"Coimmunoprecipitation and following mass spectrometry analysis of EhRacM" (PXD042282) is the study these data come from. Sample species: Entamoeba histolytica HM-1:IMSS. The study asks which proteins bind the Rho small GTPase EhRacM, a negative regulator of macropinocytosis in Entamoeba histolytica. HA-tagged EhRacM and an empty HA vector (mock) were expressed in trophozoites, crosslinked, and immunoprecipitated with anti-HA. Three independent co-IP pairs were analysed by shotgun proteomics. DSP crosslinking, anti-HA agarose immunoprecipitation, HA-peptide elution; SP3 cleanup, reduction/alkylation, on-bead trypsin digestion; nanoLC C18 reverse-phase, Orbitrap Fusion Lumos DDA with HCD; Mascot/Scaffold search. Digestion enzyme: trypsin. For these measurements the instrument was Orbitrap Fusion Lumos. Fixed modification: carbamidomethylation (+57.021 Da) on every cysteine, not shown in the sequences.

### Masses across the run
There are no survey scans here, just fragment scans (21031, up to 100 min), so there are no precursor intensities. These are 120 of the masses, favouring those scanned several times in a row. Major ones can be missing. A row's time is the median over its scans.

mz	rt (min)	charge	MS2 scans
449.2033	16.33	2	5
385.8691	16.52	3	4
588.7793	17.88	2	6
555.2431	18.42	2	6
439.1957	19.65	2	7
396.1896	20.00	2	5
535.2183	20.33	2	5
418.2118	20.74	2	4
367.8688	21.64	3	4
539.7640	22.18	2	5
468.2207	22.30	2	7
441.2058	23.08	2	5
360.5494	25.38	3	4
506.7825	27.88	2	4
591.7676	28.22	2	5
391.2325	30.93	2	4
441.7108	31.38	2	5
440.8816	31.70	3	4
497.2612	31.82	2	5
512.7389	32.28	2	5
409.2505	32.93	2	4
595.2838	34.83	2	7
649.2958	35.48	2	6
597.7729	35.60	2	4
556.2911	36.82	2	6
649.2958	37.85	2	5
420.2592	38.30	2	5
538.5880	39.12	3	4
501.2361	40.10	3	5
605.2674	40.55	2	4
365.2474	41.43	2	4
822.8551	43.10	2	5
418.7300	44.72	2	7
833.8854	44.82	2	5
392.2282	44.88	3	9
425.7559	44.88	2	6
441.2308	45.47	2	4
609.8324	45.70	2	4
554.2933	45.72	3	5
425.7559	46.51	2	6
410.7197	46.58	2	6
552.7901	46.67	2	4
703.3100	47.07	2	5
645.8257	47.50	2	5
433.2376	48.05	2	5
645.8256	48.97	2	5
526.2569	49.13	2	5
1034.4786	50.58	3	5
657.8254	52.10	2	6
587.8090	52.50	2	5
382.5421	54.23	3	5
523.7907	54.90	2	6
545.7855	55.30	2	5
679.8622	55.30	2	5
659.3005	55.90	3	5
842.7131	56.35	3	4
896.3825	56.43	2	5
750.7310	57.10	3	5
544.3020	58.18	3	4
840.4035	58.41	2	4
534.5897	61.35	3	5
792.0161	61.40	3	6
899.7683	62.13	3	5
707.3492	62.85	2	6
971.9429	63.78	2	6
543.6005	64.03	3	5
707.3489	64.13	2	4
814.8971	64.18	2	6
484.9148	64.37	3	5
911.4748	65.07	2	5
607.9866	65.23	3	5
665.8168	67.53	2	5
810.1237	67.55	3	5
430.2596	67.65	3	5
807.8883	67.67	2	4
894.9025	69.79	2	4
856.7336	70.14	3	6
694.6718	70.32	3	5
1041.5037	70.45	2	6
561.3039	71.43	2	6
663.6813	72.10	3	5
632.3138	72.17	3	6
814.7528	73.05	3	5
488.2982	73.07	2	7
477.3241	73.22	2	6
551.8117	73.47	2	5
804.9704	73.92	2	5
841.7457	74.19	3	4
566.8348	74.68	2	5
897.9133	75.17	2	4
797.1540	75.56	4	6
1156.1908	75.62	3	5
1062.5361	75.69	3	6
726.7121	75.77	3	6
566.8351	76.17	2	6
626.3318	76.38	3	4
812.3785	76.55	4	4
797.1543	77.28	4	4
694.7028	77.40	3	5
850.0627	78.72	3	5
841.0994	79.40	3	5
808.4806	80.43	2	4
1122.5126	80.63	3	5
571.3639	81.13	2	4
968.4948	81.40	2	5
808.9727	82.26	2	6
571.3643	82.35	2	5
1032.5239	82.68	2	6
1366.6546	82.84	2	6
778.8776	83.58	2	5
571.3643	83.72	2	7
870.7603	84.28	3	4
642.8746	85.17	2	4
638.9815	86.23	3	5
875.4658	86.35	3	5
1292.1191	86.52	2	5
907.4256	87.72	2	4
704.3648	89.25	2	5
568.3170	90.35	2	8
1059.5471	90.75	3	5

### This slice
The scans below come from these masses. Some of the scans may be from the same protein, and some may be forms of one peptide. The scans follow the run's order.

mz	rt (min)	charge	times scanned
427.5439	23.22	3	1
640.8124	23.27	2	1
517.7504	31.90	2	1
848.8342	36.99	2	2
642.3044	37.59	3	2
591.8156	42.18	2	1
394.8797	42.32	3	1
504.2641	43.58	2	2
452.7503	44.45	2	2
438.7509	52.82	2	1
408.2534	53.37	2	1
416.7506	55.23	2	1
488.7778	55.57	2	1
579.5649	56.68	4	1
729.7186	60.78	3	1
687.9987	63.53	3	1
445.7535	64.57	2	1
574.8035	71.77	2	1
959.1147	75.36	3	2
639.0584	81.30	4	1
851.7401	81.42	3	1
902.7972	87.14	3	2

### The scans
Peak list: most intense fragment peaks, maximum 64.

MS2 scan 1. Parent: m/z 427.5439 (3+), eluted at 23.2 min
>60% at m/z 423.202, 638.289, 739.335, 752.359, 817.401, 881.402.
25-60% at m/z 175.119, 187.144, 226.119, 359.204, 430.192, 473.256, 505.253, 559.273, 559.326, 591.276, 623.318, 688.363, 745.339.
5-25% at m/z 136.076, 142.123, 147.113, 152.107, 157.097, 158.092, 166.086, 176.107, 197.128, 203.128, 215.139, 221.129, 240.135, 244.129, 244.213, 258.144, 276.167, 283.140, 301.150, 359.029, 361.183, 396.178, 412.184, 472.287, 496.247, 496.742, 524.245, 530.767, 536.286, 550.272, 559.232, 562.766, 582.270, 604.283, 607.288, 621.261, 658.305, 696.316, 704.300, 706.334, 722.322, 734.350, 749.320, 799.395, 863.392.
Ion assignments: 175.119 = y1 +R; 276.167 = y2 +T; 423.202 = y3 +M[Oxidation]; 536.286 = y4 +I; 623.318 = y5 +S; 752.359 = y6 +E; 881.402 = y7 +E; 505.253 = y8^2 +K; 562.766 = y9^2 +D; 591.276 = y10^2 +G; 157.097 = b2 +VG; 658.305 = b6; 745.339 = b7 +S; 158.092 = y1-NH3; 359.204 = y3-CH4SO; 472.287 = y4-CH4SO; 688.363 = y6-CH4SO; 734.350 = y6-H2O; 817.401 = y7-CH4SO; 863.392 = y7-H2O; 473.256 = y8-CH4SO^2; 496.247 = y8-H2O^2; 496.742 = y8-NH3^2; 530.767 = y9-CH4SO^2; 582.270 = y10-H2O^2; 244.129 = a3; 301.150 = internal-GDK; 430.192 = internal-GDKE
Plausible peptides:
#1 VGDKEESIM[Oxidation]TR [high]
Source protein: H(+)-transporting two-sector ATPase (EHI_043010, A0A8U0WNY3)
Likely also present: ITNYGER [z=2] - 215.139 = b2; 361.183 = y3; 524.245 = y4; 638.289 = y5; 739.335 = y6

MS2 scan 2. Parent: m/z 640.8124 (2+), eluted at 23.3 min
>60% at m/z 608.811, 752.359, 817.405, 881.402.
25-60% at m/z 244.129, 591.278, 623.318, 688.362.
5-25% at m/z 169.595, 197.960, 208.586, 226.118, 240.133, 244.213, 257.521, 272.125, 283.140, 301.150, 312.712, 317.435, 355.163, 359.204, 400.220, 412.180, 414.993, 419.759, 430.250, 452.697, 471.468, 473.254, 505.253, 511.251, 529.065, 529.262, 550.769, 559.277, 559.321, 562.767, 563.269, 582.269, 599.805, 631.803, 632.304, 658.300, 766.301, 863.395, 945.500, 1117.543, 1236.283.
Same neutral mass as scan 1, in a different charge state and at about the same time. The peaks in common include that scan's b6, y5, y6, y7, y8^2, y9^2 and y10^2.
Ion assignments: 623.318 = y5; 752.359 = y6 +E; 881.402 = y7 +E; 505.253 = y8^2 +K; 562.767 = y9^2 +D; 591.278 = y10^2 +G; 272.125 = b3 +VGD; 400.220 = b4 +K; 529.262 = b5 +E; 658.300 = b6 +E; 359.204 = y3-CH4SO; 559.321 = y5-CH4SO; 688.362 = y6-CH4SO; 817.405 = y7-CH4SO; 863.395 = y7-H2O; 945.500 = y8-CH4SO; 473.254 = y8-CH4SO^2; 1117.543 = y10-CH4SO; 559.277 = y10-CH4SO^2; 582.269 = y10-H2O^2; 511.251 = b5-H2O; 244.129 = a3; 608.811 = precursor-CH4SO^2; 631.803 = precursor-H2O^2; 632.304 = precursor-NH3^2; 301.150 = internal-GDK; 563.269 = y9^2 isotope
Plausible peptides:
#1 VGDKEESIM[Oxidation]TR [high]
Source protein: H(+)-transporting two-sector ATPase (EHI_043010, A0A8U0WNY3)

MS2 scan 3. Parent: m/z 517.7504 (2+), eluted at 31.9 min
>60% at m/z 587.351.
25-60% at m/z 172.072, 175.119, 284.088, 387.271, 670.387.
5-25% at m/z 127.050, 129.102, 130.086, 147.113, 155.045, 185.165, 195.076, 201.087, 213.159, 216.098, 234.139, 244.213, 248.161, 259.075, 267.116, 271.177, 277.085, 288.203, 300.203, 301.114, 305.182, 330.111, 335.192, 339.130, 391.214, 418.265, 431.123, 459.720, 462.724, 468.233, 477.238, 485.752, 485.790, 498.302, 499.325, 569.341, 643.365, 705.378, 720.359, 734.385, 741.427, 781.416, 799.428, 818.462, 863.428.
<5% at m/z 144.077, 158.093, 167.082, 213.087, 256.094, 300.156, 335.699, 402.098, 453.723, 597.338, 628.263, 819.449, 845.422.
Ion assignments: 175.119 = y1 +R; 288.203 = y2 +L; 387.271 = y3 +V; 587.351 = y5 +AE; 734.385 = y6 +M[Oxidation]; 863.428 = y7 +E; 172.072 = b2 +GN; 301.114 = b3 +E; 158.093 = y1-NH3; 271.177 = y2-NH3; 498.302 = y4-H2O; 569.341 = y5-H2O; 670.387 = y6-CH4SO; 799.428 = y7-CH4SO; 845.422 = y7-H2O; 155.045 = b2-NH3; 284.088 = b3-NH3; 431.123 = b4-NH3; 144.077 = a2; 485.752 = precursor-CH4SO^2; 185.165 = internal-VL-CO; 201.087 = internal-AE; 213.159 = internal-VL; 259.075 = internal-EM[Oxidation]-H2O; 277.085 = internal-EM[Oxidation]; 300.156 = internal-AEV
Plausible peptides:
#1 GNEM[Oxidation]AEVLR [high]
Source protein: H(+)-transporting two-sector ATPase (EHI_043010, A0A8U0WNY3)

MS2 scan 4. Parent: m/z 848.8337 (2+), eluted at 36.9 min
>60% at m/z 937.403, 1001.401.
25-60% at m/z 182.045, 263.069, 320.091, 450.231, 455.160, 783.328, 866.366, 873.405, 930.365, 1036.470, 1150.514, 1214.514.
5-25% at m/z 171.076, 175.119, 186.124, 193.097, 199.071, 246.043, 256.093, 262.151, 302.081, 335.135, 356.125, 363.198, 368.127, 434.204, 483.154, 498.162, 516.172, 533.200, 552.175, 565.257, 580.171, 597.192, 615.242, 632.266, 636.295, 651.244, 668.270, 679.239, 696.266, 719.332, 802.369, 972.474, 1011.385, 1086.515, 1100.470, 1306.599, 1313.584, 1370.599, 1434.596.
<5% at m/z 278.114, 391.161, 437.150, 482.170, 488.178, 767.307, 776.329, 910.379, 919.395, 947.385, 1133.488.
Ion assignments: 175.119 = y1 +R; 262.151 = y2 +S; 363.198 = y3 +T; 450.231 = y4 +S; 565.257 = y5 +D; 636.295 = y6 +A; 930.365 = y8 +MM[Dioxidation]; 1001.401 = y9 +A; 1100.470 = y10 +V; 1214.514 = y11 +N; 1434.596 = y13 +GY; 263.069 = b2 +DM[Oxidation]; 320.091 = b3 +G; 483.154 = b4 +Y; 597.192 = b5 +N; 696.266 = b6 +V; 767.307 = b7 +A; 391.161 = y7-H2O^2; 199.071 = b2-CH4SO; 256.093 = b3-CH4SO; 302.081 = b3-H2O; 533.200 = b5-CH4SO; 580.171 = b5-NH3; 632.266 = b6-CH4SO; 679.239 = b6-NH3; 455.160 = a4; 668.270 = a6; 278.114 = internal-YN; 335.135 = internal-GYN; 368.127 = internal-M[Oxidation]GY; 434.204 = internal-GYNV; 437.150 = internal-AMM[Dioxidation]A; 482.170 = internal-M[Oxidation]GYN
Plausible peptides:
#1 DM[Oxidation]GYNVAMM[Dioxidation]ADSTSR [low]
#2 DM[Oxidation]GYNVAM[Dioxidation]MADSTSR [low]
The fragments leave the site open.
Source protein: H(+)-transporting two-sector ATPase (EHI_043010, A0A8U0WNY3)

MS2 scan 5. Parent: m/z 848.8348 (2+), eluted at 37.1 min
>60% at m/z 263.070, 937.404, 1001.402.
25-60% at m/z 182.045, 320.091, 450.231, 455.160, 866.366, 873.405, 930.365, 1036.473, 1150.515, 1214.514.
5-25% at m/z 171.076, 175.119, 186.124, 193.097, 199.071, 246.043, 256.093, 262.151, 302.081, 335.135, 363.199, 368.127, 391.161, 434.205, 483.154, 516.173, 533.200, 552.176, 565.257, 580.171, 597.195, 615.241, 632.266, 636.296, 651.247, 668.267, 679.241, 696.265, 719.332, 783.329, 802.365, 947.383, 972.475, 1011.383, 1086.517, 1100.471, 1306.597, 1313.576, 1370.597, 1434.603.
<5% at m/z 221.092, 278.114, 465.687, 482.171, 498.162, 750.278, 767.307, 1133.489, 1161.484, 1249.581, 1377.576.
Ion assignments: 175.119 = y1 +R; 262.151 = y2 +S; 363.199 = y3 +T; 450.231 = y4 +S; 565.257 = y5 +D; 636.296 = y6 +A; 930.365 = y8 +MM[Dioxidation]; 465.687 = y8^2; 1001.402 = y9 +A; 1100.471 = y10 +V; 1214.514 = y11 +N; 1377.576 = y12 +Y; 1434.603 = y13 +G; 263.070 = b2 +DM[Oxidation]; 320.091 = b3 +G; 483.154 = b4 +Y; 597.195 = b5 +N; 696.265 = b6 +V; 767.307 = b7 +A; 391.161 = y7-H2O^2; 199.071 = b2-CH4SO; 256.093 = b3-CH4SO; 302.081 = b3-H2O; 533.200 = b5-CH4SO; 580.171 = b5-NH3; 632.266 = b6-CH4SO; 679.241 = b6-NH3; 750.278 = b7-NH3; 455.160 = a4; 668.267 = a6; 193.097 = internal-GY-CO; 221.092 = internal-GY; 278.114 = internal-YN; 335.135 = internal-GYN; 368.127 = internal-M[Oxidation]GY; 434.205 = internal-GYNV; 482.171 = internal-M[Oxidation]GYN
Plausible peptides:
#1 DM[Oxidation]GYNVAMM[Dioxidation]ADSTSR [low]
#2 DM[Oxidation]GYNVAM[Dioxidation]MADSTSR [very low]
The fragments leave the site open.
Source protein: H(+)-transporting two-sector ATPase (EHI_043010, A0A8U0WNY3)

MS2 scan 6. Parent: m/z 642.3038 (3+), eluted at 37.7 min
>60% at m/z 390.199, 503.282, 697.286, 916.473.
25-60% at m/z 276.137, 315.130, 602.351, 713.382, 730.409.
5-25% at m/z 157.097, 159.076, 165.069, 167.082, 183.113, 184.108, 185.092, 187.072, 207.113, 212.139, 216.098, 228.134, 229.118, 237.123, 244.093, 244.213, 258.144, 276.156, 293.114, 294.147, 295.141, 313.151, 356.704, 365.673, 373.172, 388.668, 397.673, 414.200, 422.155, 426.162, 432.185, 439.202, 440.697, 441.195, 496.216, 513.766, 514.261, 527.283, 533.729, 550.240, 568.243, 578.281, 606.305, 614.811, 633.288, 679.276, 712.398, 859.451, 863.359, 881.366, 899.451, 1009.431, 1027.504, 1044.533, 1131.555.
Ion assignments: 276.156 = y2 +EK; 390.199 = y3 +N; 503.282 = y4 +I; 602.351 = y5 +V; 730.409 = y6 +Q; 859.451 = y7 +E; 916.473 = y8 +G; 1044.533 = y9 +Q; 1131.555 = y10 +S; 614.811 = y11^2 +P; 276.137 = b2 +M[Oxidation]K; 439.202 = b3 +Y; 568.243 = b4 +E; 697.286 = b5 +E; 397.673 = b6^2 +P; 881.366 = b7 +S; 1009.431 = b8 +Q; 533.729 = b9^2 +G; 258.144 = y2-H2O; 373.172 = y3-NH3; 712.398 = y6-H2O; 713.382 = y6-NH3; 356.704 = y6-H2O^2; 899.451 = y8-NH3; 1027.504 = y9-NH3; 513.766 = y9-H2O^2; 514.261 = y9-NH3^2; 606.305 = y11-NH3^2; 212.139 = b2-CH4SO; 633.288 = b5-CH4SO; 679.276 = b5-H2O; 388.668 = b6-H2O^2; 863.359 = b7-H2O; 432.185 = b7-H2O^2; 496.216 = b8-H2O^2; 157.097 = internal-PS-CO; 159.076 = internal-GE-CO; 167.082 = internal-PS-H2O; 185.092 = internal-PS; 187.072 = internal-GE; 216.098 = internal-SQ; 228.134 = internal-QV; 244.093 = internal-NE; 293.114 = internal-YE; 295.141 = internal-PSQ-H2O; 313.151 = internal-PSQ; 315.130 = internal-QGE; 414.200 = internal-GEQV; 422.155 = internal-YEE
Plausible peptides:
#1 M[Oxidation]KYEEPSQGEQVINEK [high]
Source protein: H(+)-transporting two-sector ATPase (EHI_043010, A0A8U0WNY3)

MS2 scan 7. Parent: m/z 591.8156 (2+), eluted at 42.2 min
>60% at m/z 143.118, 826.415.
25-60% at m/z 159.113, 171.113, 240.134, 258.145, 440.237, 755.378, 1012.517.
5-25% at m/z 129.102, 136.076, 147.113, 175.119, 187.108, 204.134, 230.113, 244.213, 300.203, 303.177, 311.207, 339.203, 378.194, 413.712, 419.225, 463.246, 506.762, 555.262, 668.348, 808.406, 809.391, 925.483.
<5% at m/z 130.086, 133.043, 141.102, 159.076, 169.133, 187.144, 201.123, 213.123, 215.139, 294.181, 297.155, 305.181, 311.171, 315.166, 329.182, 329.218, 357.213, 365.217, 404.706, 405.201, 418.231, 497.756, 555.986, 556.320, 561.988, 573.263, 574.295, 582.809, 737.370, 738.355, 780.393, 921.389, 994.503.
Ion assignments: 175.119 = y1 +R; 303.177 = y2 +Q; 440.237 = y3 +H; 555.262 = y4 +D; 668.348 = y5 +L; 755.378 = y6 +S; 378.194 = y6^2; 826.415 = y7 +A; 413.712 = y7^2; 925.483 = y8 +V; 463.246 = y8^2; 1012.517 = y9 +S; 506.762 = y9^2; 171.113 = b2 +GI; 258.145 = b3 +S; 357.213 = b4 +V; 737.370 = y6-H2O; 738.355 = y6-NH3; 808.406 = y7-H2O; 809.391 = y7-NH3; 404.706 = y7-H2O^2; 405.201 = y7-NH3^2; 994.503 = y9-H2O; 497.756 = y9-H2O^2; 240.134 = b3-H2O; 339.203 = b4-H2O; 143.118 = a2; 329.218 = a4; 582.809 = precursor-H2O^2; 159.076 = internal-AS; 159.113 = internal-SV-CO; 187.108 = internal-SV; 201.123 = internal-IS
Plausible peptides:
#1 GISVASLDHQR [high]
Source protein: H(+)-transporting two-sector ATPase (EHI_043010, A0A8U0WNY3)

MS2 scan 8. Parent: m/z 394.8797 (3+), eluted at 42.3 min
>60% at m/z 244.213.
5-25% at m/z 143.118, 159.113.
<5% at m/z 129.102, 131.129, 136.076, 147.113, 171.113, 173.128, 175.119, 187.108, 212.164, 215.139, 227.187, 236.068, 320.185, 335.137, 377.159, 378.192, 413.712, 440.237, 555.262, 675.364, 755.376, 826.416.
The same neutral mass as scan 7, in a different charge state and at about the same time. Shared peaks include scan 7's b2, y1, y3, y4, y6, y6^2, y7 and y7^2.
Ion assignments: 175.119 = y1 +R; 440.237 = y3 +HQ; 555.262 = y4 +D; 755.376 = y6 +SL; 378.192 = y6^2; 826.416 = y7 +A; 413.712 = y7^2; 171.113 = b2 +GI; 143.118 = a2
Plausible peptides:
#1 GISVASLDHQR [high]
Source protein: H(+)-transporting two-sector ATPase (EHI_043010, A0A8U0WNY3)

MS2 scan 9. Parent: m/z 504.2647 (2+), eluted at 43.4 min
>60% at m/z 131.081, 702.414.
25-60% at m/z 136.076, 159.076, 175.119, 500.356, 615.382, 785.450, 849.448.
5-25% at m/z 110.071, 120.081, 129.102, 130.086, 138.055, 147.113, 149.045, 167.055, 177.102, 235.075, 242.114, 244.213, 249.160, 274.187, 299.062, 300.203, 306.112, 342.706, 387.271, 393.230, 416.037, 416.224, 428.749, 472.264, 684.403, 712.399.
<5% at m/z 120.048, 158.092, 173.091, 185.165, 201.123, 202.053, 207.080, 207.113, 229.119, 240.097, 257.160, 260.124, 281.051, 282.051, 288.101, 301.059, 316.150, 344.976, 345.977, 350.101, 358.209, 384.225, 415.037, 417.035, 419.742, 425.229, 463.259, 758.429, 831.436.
Ion assignments: 175.119 = y1 +R; 274.187 = y2 +V; 387.271 = y3 +L; 500.356 = y4 +L; 615.382 = y5 +D; 702.414 = y6 +S; 849.448 = y7 +M[Oxidation]; 425.229 = y7^2; 159.076 = b2 +SA; 306.112 = b3 +M[Oxidation]; 158.092 = y1-NH3; 257.160 = y2-NH3; 684.403 = y6-H2O; 342.706 = y6-H2O^2; 785.450 = y7-CH4SO; 831.436 = y7-H2O; 393.230 = y7-CH4SO^2; 416.224 = y7-H2O^2; 242.114 = b3-CH4SO; 288.101 = b3-H2O; 131.081 = a2; 472.264 = precursor-CH4SO^2; 201.123 = internal-DL-CO; 207.080 = internal-M[Oxidation]S-CO; 229.119 = internal-DL; 235.075 = internal-M[Oxidation]S; 316.150 = internal-SDL; 350.101 = internal-M[Oxidation]SD
Plausible peptides:
#1 SAM[Oxidation]SDLLVR [high]
Source protein: H(+)-transporting two-sector ATPase (EHI_043010, A0A8U0WNY3)

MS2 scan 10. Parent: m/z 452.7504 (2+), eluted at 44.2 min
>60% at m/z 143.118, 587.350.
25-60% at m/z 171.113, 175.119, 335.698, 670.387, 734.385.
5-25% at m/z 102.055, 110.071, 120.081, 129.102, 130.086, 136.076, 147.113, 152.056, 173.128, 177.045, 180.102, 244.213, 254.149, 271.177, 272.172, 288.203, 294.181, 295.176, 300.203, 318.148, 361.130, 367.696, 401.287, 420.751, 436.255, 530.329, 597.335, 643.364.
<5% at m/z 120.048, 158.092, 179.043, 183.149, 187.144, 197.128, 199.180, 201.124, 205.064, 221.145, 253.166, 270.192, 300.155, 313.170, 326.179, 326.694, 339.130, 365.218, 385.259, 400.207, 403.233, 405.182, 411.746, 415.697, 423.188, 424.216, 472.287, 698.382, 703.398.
Ion assignments: 175.119 = y1 +R; 288.203 = y2 +I; 401.287 = y3 +I; 530.329 = y4 +E; 587.350 = y5 +G; 294.181 = y5^2; 734.385 = y6 +M[Oxidation]; 367.696 = y6^2; 171.113 = b2 +GL; 318.148 = b3 +M[Oxidation]; 158.092 = y1-NH3; 270.192 = y2-H2O; 271.177 = y2-NH3; 670.387 = y6-CH4SO; 335.698 = y6-CH4SO^2; 254.149 = b3-CH4SO; 143.118 = a2; 420.751 = precursor-CH4SO^2; 205.064 = internal-M[Oxidation]G; 300.155 = internal-GEI; 102.055 = E immonium
Plausible peptides:
#1 GLM[Oxidation]GEIIR [high]
Source protein: H(+)-transporting two-sector ATPase (EHI_043010, A0A8U0WNY3)

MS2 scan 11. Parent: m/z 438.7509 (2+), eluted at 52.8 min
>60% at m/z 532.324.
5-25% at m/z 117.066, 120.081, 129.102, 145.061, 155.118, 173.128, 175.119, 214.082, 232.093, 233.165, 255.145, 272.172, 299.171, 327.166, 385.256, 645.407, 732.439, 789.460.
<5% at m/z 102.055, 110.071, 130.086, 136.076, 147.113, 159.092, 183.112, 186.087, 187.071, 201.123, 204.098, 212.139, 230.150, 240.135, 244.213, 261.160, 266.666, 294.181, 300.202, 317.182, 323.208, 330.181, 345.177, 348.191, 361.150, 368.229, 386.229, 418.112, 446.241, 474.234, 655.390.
Ion assignments: 175.119 = y1 +R; 272.172 = y2 +P; 385.256 = y3 +I; 532.324 = y4 +F; 266.666 = y4^2; 645.407 = y5 +I; 323.208 = y5^2; 732.439 = y6 +S; 789.460 = y7 +G; 145.061 = b2 +SG; 232.093 = b3 +S; 345.177 = b4 +I; 255.145 = y2-NH3; 368.229 = y3-NH3; 386.229 = y7-H2O^2; 214.082 = b3-H2O; 327.166 = b4-H2O; 474.234 = b5-H2O; 117.066 = a2; 204.098 = a3; 317.182 = a4; 173.128 = internal-SI-CO; 183.112 = internal-SI-H2O; 201.123 = internal-SI; 233.165 = internal-IF-CO; 261.160 = internal-IF; 330.181 = internal-SIF-H2O; 348.191 = internal-SIF; 120.081 = F immonium
Plausible peptides:
#1 SGSIFIPR [high]
Source protein: H(+)-transporting two-sector ATPase (EHI_043010, A0A8U0WNY3)

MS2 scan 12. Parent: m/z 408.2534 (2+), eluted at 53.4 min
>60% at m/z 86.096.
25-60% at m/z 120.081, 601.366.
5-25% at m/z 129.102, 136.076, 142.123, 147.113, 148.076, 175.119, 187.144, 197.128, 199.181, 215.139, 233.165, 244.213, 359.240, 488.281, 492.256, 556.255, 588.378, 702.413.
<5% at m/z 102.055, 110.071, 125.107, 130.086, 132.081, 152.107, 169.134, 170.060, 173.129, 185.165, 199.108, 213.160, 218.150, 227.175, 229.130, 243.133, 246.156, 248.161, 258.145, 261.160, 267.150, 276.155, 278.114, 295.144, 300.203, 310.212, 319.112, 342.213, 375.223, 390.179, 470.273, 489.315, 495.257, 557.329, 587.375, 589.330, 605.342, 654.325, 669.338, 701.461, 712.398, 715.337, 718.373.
Ion assignments: 175.119 = y1 +R; 246.156 = y2 +A; 359.240 = y3 +I; 488.281 = y4 +E; 601.366 = y5 +L; 702.413 = y6 +T; 215.139 = b2 +LT; 229.130 = y2-NH3; 342.213 = y3-NH3; 470.273 = y4-H2O; 197.128 = b2-H2O; 310.212 = b3-H2O; 187.144 = a2; 243.133 = internal-LE; 86.096 = L/I immonium; 102.055 = E immonium
Plausible peptides:
#1 LTLEIAR [high]
Source protein: H(+)-transporting two-sector ATPase (EHI_043010, A0A8U0WNY3)

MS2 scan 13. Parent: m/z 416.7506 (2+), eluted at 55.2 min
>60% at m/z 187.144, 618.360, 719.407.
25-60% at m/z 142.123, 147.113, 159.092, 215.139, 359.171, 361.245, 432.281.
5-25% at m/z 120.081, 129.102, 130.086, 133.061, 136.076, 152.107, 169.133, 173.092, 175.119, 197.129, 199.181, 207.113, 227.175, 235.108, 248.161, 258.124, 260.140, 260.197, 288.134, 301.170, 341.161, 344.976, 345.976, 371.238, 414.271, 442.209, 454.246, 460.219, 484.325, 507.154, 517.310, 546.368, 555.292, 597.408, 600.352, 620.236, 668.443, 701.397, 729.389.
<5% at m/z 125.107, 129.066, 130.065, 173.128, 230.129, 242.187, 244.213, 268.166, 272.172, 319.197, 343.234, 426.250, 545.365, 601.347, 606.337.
Ion assignments: 147.113 = y1 +K; 260.197 = y2 +I; 361.245 = y3 +T; 432.281 = y4 +A; 618.360 = y5 +W; 719.407 = y6 +T; 215.139 = b2 +IT; 129.102 = y1-H2O; 130.086 = y1-NH3; 242.187 = y2-H2O; 343.234 = y3-H2O; 414.271 = y4-H2O; 600.352 = y5-H2O; 301.170 = y5-NH3^2; 701.397 = y6-H2O; 197.129 = b2-H2O; 454.246 = b4-H2O; 555.292 = b5-H2O; 187.144 = a2; 173.092 = internal-AT; 230.129 = internal-WA-CO; 258.124 = internal-WA; 260.140 = internal-TW-CO; 288.134 = internal-TW; 341.161 = internal-TWA-H2O; 359.171 = internal-TWA; 460.219 = internal-TWAT; 159.092 = W immonium
Plausible peptides:
#1 ITWATIK [high]
Source protein: H(+)-transporting two-sector ATPase (EHI_043010, A0A8U0WNY3)

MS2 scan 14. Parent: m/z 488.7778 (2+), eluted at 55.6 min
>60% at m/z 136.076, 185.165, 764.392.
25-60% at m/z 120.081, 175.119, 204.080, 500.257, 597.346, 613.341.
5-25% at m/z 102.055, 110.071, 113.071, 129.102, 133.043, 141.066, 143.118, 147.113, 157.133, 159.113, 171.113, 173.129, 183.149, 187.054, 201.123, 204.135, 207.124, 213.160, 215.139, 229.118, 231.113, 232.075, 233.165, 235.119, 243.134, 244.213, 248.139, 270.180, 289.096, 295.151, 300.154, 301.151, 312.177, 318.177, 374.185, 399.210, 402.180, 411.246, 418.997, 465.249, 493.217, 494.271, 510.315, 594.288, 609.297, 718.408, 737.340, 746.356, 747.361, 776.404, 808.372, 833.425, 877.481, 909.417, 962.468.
Ion assignments: 147.113 = y1 +K; 204.135 = y2 +G; 318.177 = y3 +N; 465.249 = y4 +F; 594.288 = y5 +E; 764.392 = y7 +GI; 877.481 = y8 +I; 213.160 = b2 +VI; 270.180 = b3 +G; 129.102 = y1-H2O; 301.151 = y3-NH3; 747.361 = y7-NH3; 374.185 = y7-NH3^2; 185.165 = a2; 300.154 = internal-GIE; 102.055 = E immonium; 120.081 = F immonium
Plausible peptides:
#1 VIGIEFNGK [high]
Source protein: H(+)-transporting two-sector ATPase (EHI_043010, A0A8U0WNY3)
Likely also present: CAGLVEGYLTSHR [z=3] - 175.119 = y1; 232.075 = b2; 289.096 = b3; 312.177 = y2; 399.210 = y3; 402.180 = b4; 500.257 = y4; 613.341 = y5; 776.404 = y6; 833.425 = y7; 962.468 = y8

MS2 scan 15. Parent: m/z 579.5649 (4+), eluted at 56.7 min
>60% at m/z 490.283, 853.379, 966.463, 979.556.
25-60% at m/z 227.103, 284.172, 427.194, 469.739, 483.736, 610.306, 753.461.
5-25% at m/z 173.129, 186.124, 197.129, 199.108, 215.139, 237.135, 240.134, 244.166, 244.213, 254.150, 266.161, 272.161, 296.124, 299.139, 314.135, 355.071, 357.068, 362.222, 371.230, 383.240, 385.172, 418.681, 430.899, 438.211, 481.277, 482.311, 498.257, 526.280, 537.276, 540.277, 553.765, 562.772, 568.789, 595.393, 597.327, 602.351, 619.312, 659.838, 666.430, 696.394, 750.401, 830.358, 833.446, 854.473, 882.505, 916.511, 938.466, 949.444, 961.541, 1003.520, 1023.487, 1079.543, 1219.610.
Ion assignments: 284.172 = y2 +HK; 383.240 = y3 +V; 482.311 = y4 +V; 595.393 = y5 +L; 666.430 = y6 +A; 753.461 = y7 +S; 882.505 = y8 +E; 979.556 = y9 +P; 490.283 = y9^2; 186.124 = b2 +KG; 438.211 = b4 +DH; 537.276 = b5 +V; 853.379 = b9; 427.194 = b9^2; 966.463 = b10 +I; 483.736 = b10^2; 1079.543 = b11 +I; 540.277 = b11^2; 568.789 = b12^2 +G; 619.312 = b13^2 +T; 266.161 = y2-H2O; 961.541 = y9-H2O; 481.277 = y9-H2O^2; 418.681 = b9-NH3^2; 949.444 = b10-NH3; 1219.610 = b13-H2O; 610.306 = b13-H2O^2; 659.838 = b14-H2O^2; 938.466 = a10; 197.129 = internal-VP; 199.108 = internal-PE-CO; 227.103 = internal-PE; 237.135 = internal-HV; 254.150 = internal-IGT-H2O; 272.161 = internal-IGT; 296.124 = internal-PES-H2O; 314.135 = internal-PES; 371.230 = internal-IGTV; 385.172 = internal-PESA; 498.257 = internal-PESAL; 597.327 = internal-PESALV
Plausible peptides:
#1 KGDHVSGGDIIGTVPESALVVHK [high]
Source protein: H(+)-transporting two-sector ATPase (EHI_043010, A0A8U0WNY3)

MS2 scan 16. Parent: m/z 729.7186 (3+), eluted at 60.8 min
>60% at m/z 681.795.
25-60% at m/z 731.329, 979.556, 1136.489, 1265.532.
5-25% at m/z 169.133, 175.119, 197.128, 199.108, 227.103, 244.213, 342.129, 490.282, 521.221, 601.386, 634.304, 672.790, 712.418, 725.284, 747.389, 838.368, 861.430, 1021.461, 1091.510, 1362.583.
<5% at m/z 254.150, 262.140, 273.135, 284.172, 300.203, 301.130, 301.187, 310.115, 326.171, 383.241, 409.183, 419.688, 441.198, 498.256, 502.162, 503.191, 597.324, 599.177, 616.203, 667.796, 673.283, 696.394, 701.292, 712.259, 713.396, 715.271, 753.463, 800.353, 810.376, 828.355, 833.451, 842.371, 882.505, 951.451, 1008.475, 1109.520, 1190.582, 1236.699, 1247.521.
Compared with scan 15, the neutral mass is about 128.10 Da lighter. The peaks in common include that scan's y2, y3, y7, y8, y9 and y9^2. Shifted by that mass, divided by the ion's charge: that scan's b4 to 310.115 (b3 here), b5 to 409.183 (b4 here), b9 to 725.284 (b8 here), b10 to 838.368 (b9 here), b10^2 to 419.688 (b9^2 here).
Ion assignments: 284.172 = y2 +HK; 383.241 = y3 +V; 753.463 = y7; 882.505 = y8 +E; 979.556 = y9 +P; 490.282 = y9^2; 1236.699 = y12 +GTV; 310.115 = b3 +GDH; 409.183 = b4 +V; 725.284 = b8; 838.368 = b9 +I; 419.688 = b9^2; 951.451 = b10 +I; 1008.475 = b11 +G; 1109.520 = b12 +T; 1091.510 = b12-H2O; 1190.582 = b13-H2O; 810.376 = a9; 326.171 = internal-VPE; 498.256 = internal-PESAL; 597.324 = internal-PESALV
Plausible peptides:
#1 GDHVSGGDIIGTVPESALVVHK [high]
Source protein: H(+)-transporting two-sector ATPase (EHI_043010, A0A8U0WNY3)

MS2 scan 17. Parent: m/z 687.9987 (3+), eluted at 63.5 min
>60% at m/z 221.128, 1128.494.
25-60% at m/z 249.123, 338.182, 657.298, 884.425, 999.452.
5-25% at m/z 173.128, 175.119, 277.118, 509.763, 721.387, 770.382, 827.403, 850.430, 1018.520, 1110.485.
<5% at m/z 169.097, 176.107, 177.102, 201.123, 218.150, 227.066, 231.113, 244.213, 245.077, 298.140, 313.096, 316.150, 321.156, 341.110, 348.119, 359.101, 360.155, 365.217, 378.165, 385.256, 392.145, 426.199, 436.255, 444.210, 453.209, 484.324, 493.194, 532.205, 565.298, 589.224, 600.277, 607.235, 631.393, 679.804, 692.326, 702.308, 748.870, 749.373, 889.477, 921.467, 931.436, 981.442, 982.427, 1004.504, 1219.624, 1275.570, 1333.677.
Ion assignments: 175.119 = y1 +R; 385.256 = y3 +PL; 484.324 = y4 +V; 631.393 = y5 +F; 889.477 = y7 +EE; 1004.504 = y8 +D; 1219.624 = y10 +SK; 1333.677 = y11 +N; 748.870 = y12^2 +Y; 931.436 = y15^2 +DSY; 201.123 = b2 +SL; 316.150 = b3 +D; 298.140 = b3-H2O; 173.128 = a2; 749.373 = y12^2 isotope
Plausible peptides:
#1 SLDSYYNSKDEEFVPLR [fairly high]
Source protein: H(+)-transporting two-sector ATPase (EHI_043010, A0A8U0WNY3)
Likely also present: TFEDGGIGFDYR [z=2] - 249.123 = b2; 338.182 = y2; 378.165 = b3; 453.209 = y3; 493.194 = b4; 600.277 = y4; 607.235 = b6; 657.298 = y5; 770.382 = y6; 827.403 = y7; 884.425 = y8; 999.452 = y9; 1128.494 = y10; 1275.570 = y11

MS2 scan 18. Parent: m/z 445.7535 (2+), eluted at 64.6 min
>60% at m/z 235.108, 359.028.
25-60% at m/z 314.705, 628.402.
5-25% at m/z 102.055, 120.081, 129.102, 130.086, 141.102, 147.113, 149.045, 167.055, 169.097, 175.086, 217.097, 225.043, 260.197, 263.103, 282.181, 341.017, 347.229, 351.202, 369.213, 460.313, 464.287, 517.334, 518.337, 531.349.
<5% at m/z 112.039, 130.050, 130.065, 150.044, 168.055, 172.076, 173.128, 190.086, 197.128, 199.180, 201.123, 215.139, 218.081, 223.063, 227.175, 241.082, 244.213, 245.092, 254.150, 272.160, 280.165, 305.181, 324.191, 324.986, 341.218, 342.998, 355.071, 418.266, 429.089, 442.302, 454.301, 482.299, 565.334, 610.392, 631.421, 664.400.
Ion assignments: 147.113 = y1 +K; 260.197 = y2 +I; 347.229 = y3 +S; 460.313 = y4 +L; 531.349 = y5 +A; 628.402 = y6 +P; 314.705 = y6^2; 263.103 = b2 +DF; 129.102 = y1-H2O; 130.086 = y1-NH3; 442.302 = y4-H2O; 610.392 = y6-H2O; 245.092 = b2-H2O; 235.108 = a2; 141.102 = internal-PA-CO; 169.097 = internal-PA; 173.128 = internal-LS-CO; 201.123 = internal-LS; 254.150 = internal-ALS-H2O; 272.160 = internal-ALS; 282.181 = internal-PAL; 369.213 = internal-PALS; 482.299 = internal-PALSI; 120.081 = F immonium
Plausible peptides:
#1 DFPALSIK [high]
Source protein: H(+)-transporting two-sector ATPase (EHI_043010, A0A8U0WNY3)

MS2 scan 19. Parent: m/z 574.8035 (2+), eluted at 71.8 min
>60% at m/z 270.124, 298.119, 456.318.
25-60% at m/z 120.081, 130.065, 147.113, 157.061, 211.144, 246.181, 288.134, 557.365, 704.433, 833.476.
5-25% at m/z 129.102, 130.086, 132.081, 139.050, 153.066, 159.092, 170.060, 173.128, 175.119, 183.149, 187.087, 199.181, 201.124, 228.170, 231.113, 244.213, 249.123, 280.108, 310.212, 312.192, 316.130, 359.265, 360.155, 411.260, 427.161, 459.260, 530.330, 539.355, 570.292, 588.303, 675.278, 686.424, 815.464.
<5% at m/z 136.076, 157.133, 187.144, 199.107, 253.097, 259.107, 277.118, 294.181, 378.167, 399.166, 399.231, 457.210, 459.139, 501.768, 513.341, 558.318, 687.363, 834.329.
Ion assignments: 147.113 = y1 +K; 246.181 = y2 +V; 359.265 = y3 +L; 456.318 = y4 +P; 557.365 = y5 +T; 704.433 = y6 +F; 833.476 = y7 +E; 316.130 = b2 +EW; 129.102 = y1-H2O; 130.086 = y1-NH3; 228.170 = y2-H2O; 539.355 = y5-H2O; 686.424 = y6-H2O; 815.464 = y7-H2O; 501.768 = y8-NH3^2; 298.119 = b2-H2O; 427.161 = b3-H2O; 675.278 = b5-H2O; 288.134 = a2; 183.149 = internal-PL-CO; 199.107 = internal-TP; 211.144 = internal-PL; 231.113 = internal-FT-H2O; 249.123 = internal-FT; 259.107 = internal-EF-H2O; 277.118 = internal-EF; 294.181 = internal-TPL-H2O; 310.212 = internal-PLV; 312.192 = internal-TPL; 360.155 = internal-EFT-H2O; 378.167 = internal-EFT; 411.260 = internal-TPLV; 459.260 = internal-FTPL; 120.081 = F immonium; 159.092 = W immonium
Plausible peptides:
#1 EWEFTPLVK [high]
Source protein: H(+)-transporting two-sector ATPase (EHI_043010, A0A8U0WNY3)

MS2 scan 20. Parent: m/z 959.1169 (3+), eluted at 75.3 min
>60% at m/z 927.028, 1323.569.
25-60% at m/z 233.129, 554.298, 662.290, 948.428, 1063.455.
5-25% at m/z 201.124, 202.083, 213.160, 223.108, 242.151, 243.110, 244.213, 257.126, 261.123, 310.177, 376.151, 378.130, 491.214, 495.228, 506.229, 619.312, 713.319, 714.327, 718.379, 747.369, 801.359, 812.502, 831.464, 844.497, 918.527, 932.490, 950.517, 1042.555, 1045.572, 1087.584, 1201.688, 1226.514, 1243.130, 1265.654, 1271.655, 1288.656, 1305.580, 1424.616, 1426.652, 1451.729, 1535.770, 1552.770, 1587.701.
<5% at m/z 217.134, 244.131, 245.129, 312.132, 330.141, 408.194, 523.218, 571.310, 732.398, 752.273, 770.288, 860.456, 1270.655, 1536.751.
Ion assignments: 310.177 = y2 +YK; 554.298 = y4 +PF; 714.327 = y5 +C; 801.359 = y6 +S; 948.428 = y7 +F; 1063.455 = y8 +D; 1226.514 = y9 +Y; 1323.569 = y10 +P; 662.290 = y10^2; 1424.616 = y11 +T; 1587.701 = y12 +Y; 213.160 = b2 +VI; 571.310 = b5 +KDD; 718.379 = b6 +F; 831.464 = b7 +L; 1087.584 = b9 +QQ; 1288.656 = b11 +NS; 1451.729 = b12 +Y; 1552.770 = b13 +T; 1305.580 = y10-H2O; 1270.655 = b11-H2O; 202.083 = internal-NS; 217.134 = internal-PF-CO; 233.129 = internal-PY-CO; 242.151 = internal-LQ; 243.110 = internal-QN; 244.131 = internal-KD; 245.129 = internal-PF; 257.126 = internal-QQ; 261.123 = internal-PY; 312.132 = internal-QNS-H2O; 330.141 = internal-QNS; 376.151 = internal-PYD; 378.130 = internal-DDF; 408.194 = internal-PFY; 491.214 = internal-DDFL; 506.229 = internal-KDDF; 523.218 = internal-PYDF; 770.288 = internal-PYDFSC; 1271.655 = b11-H2O isotope
Plausible peptides:
#1 VIKDDFLQQNSYTPYDFSCPFYK [high]
Source protein: H(+)-transporting two-sector ATPase (EHI_043010, A0A8U0WNY3)

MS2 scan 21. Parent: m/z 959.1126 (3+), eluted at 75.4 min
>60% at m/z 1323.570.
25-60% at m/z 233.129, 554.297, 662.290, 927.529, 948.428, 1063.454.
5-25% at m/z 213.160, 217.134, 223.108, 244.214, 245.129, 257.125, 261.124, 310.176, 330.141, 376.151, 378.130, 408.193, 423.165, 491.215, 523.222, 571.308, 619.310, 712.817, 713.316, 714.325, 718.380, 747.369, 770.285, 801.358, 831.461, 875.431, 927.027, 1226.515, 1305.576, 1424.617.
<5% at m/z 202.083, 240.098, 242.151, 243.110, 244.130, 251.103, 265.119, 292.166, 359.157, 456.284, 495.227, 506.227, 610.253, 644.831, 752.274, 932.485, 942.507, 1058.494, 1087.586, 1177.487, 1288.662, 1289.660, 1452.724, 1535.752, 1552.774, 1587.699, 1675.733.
The same precursor as scan 20 and at about the same time. Shared peaks include scan 20's y6, y7, y8, y9, y10, y10^2, y11 and y12.
Ion assignments: 310.176 = y2 +YK; 554.297 = y4 +PF; 714.325 = y5 +C; 801.358 = y6 +S; 948.428 = y7 +F; 1063.454 = y8 +D; 1226.515 = y9 +Y; 1323.570 = y10 +P; 662.290 = y10^2; 1424.617 = y11 +T; 712.817 = y11^2; 1587.699 = y12 +Y; 213.160 = b2 +VI; 456.284 = b4 +KD; 571.308 = b5 +D; 718.380 = b6 +F; 831.461 = b7 +L; 1087.586 = b9 +QQ; 1288.662 = b11 +NS; 644.831 = b11^2; 1552.774 = b13 +YT; 292.166 = y2-H2O; 523.222 = y8-H2O^2; 1305.576 = y10-H2O; 1535.752 = b13-NH3; 202.083 = internal-NS; 217.134 = internal-PF-CO; 223.108 = internal-SY-CO; 233.129 = internal-PY-CO; 242.151 = internal-LQ; 243.110 = internal-QN; 244.130 = internal-KD; 245.129 = internal-PF; 251.103 = internal-SY; 257.125 = internal-QQ; 261.124 = internal-PY; 265.119 = internal-YT; 330.141 = internal-QNS; 359.157 = internal-KDD; 376.151 = internal-PYD; 378.130 = internal-DDF; 408.193 = internal-PFY; 491.215 = internal-DDFL; 506.227 = internal-KDDF; 610.253 = internal-PYDFS; 770.285 = internal-PYDFSC; 713.316 = y11^2 isotope; 1289.660 = b11 isotope
Plausible peptides:
#1 VIKDDFLQQNSYTPYDFSCPFYK [high]
Source protein: H(+)-transporting two-sector ATPase (EHI_043010, A0A8U0WNY3)

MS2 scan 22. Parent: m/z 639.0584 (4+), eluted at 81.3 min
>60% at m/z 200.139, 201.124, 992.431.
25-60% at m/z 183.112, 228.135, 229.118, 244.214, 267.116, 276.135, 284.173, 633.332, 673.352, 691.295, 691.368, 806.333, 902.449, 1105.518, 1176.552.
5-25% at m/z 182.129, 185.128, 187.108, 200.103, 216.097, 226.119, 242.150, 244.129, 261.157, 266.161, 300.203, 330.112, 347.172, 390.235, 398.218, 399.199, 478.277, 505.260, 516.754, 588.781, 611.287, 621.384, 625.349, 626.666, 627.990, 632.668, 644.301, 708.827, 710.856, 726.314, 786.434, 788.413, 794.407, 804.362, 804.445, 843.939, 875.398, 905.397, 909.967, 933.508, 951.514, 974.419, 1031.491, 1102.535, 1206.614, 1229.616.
Ion assignments: 284.173 = y2 +HK; 399.199 = y3 +D; 200.103 = y3^2; 806.333 = y6 +DYE; 905.397 = y7 +V; 992.431 = y8 +S; 1105.518 = y9 +L; 1176.552 = y10 +A; 588.781 = y10^2; 228.135 = b2 +NI; 478.277 = b4 +IH; 625.349 = b5 +F; 788.413 = b6 +Y; 902.449 = b7 +N; 1031.491 = b8 +E; 1102.535 = b9 +A; 266.161 = y2-H2O; 974.419 = y8-H2O; 644.301 = y11-NH3^2; 200.139 = a2; 347.172 = internal-AFQ; 398.218 = internal-IHF
Plausible peptides:
#1 NIIHFYNEAFQALSVDYEDHK [high]
Source protein: H(+)-transporting two-sector ATPase (EHI_043010, A0A8U0WNY3)

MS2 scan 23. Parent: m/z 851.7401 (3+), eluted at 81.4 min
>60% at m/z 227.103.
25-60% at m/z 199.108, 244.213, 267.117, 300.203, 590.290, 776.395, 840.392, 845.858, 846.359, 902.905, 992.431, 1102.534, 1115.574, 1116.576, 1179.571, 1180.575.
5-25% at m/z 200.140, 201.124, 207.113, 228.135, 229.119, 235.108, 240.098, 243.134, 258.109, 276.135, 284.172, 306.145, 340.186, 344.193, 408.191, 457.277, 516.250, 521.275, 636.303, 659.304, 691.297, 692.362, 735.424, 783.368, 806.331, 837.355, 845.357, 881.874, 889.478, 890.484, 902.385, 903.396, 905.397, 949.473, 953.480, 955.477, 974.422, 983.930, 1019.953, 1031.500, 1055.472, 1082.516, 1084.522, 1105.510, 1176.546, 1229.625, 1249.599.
Same neutral mass as scan 22, at another charge and at about the same time. Shared peaks include that scan's b8, b9, y2, y6, y7, y8, y9 and y10.
Ion assignments: 284.172 = y2 +HK; 691.297 = y5 +YED; 806.331 = y6 +D; 905.397 = y7 +V; 992.431 = y8 +S; 1105.510 = y9 +L; 1176.546 = y10 +A; 228.135 = b2 +NI; 1031.500 = b8; 516.250 = b8^2; 1102.534 = b9 +A; 1249.599 = b10 +F; 974.422 = y8-H2O; 1084.522 = b9-H2O; 200.140 = a2
Plausible peptides:
#1 NIIHFYNEAFQALSVDYEDHK [high]
Source protein: H(+)-transporting two-sector ATPase (EHI_043010, A0A8U0WNY3)

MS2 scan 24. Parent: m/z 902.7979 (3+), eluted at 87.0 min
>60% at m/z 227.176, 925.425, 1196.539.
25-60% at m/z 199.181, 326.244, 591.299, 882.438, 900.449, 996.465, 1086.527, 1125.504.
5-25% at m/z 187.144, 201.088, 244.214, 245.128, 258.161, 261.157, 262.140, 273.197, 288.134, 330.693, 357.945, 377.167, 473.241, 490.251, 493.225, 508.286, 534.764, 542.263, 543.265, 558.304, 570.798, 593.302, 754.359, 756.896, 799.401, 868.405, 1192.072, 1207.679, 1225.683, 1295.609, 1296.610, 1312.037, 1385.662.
Ion assignments: 262.140 = y2 +DK; 377.167 = y3 +D; 490.251 = y4 +L; 591.299 = y5 +T; 754.359 = y6 +Y; 868.405 = y7 +N; 925.425 = y8 +G; 996.465 = y9 +A; 1125.504 = y10 +E; 1196.539 = y11 +A; 1295.609 = y12 +V; 227.176 = b2 +IL; 326.244 = b3 +V; 1225.683 = b12; 1207.679 = b12-H2O; 199.181 = a2; 201.088 = internal-AE; 288.134 = internal-TW; 493.225 = internal-YTLD; 542.263 = internal-PPTVM[Oxidation]; 1296.610 = y12 isotope
Plausible peptides:
#1 ILVPPTVM[Oxidation]GTVTWVAEAGNYTLDDK [high]
Source protein: H(+)-transporting two-sector ATPase (EHI_043010, A0A8U0WNY3)

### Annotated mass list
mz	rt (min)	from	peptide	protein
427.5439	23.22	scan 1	VGDKEESIM[Oxidation]TR	H(+)-transporting two-sector ATPase (A0A8U0WNY3)
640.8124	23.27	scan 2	VGDKEESIM[Oxidation]TR	H(+)-transporting two-sector ATPase (A0A8U0WNY3)
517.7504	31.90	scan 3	GNEM[Oxidation]AEVLR	H(+)-transporting two-sector ATPase (A0A8U0WNY3)
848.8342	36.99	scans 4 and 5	DM[Oxidation]GYNVAMM[Dioxidation]ADSTSR (site uncertain)	H(+)-transporting two-sector ATPase (A0A8U0WNY3)
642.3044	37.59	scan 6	M[Oxidation]KYEEPSQGEQVINEK	H(+)-transporting two-sector ATPase (A0A8U0WNY3)
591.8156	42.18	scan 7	GISVASLDHQR	H(+)-transporting two-sector ATPase (A0A8U0WNY3)
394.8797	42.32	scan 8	GISVASLDHQR	H(+)-transporting two-sector ATPase (A0A8U0WNY3)
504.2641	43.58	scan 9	SAM[Oxidation]SDLLVR	H(+)-transporting two-sector ATPase (A0A8U0WNY3)
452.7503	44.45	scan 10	GLM[Oxidation]GEIIR	H(+)-transporting two-sector ATPase (A0A8U0WNY3)
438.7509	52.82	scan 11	SGSIFIPR	H(+)-transporting two-sector ATPase (A0A8U0WNY3)
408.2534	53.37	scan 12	LTLEIAR	H(+)-transporting two-sector ATPase (A0A8U0WNY3)
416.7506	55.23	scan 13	ITWATIK	H(+)-transporting two-sector ATPase (A0A8U0WNY3)
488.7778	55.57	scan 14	VIGIEFNGK	H(+)-transporting two-sector ATPase (A0A8U0WNY3)
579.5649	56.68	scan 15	KGDHVSGGDIIGTVPESALVVHK	H(+)-transporting two-sector ATPase (A0A8U0WNY3)
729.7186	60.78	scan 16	GDHVSGGDIIGTVPESALVVHK	H(+)-transporting two-sector ATPase (A0A8U0WNY3)
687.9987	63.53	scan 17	SLDSYYNSKDEEFVPLR	H(+)-transporting two-sector ATPase (A0A8U0WNY3)
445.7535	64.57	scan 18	DFPALSIK	H(+)-transporting two-sector ATPase (A0A8U0WNY3)
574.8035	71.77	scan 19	EWEFTPLVK	H(+)-transporting two-sector ATPase (A0A8U0WNY3)
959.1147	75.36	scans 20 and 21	VIKDDFLQQNSYTPYDFSCPFYK	H(+)-transporting two-sector ATPase (A0A8U0WNY3)
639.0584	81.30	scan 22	NIIHFYNEAFQALSVDYEDHK	H(+)-transporting two-sector ATPase (A0A8U0WNY3)
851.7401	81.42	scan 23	NIIHFYNEAFQALSVDYEDHK	H(+)-transporting two-sector ATPase (A0A8U0WNY3)
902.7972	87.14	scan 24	ILVPPTVM[Oxidation]GTVTWVAEAGNYTLDDK	H(+)-transporting two-sector ATPase (A0A8U0WNY3)

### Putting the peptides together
- Scans 1, 2, 3, 4, 5, 6, 7, 8, 9, 10, 11, 12, 13, 14, 15, 16, 17, 18, 19, 20, 21, 22, 23 and 24: 19 peptides of H(+)-transporting two-sector ATPase (EHI_043010, A0A8U0WNY3). These scans cover residues 43-50, 107-191, 273-300, 331-345, 452-468, 499-528, 535-571 and 575-590 of its 607 residues.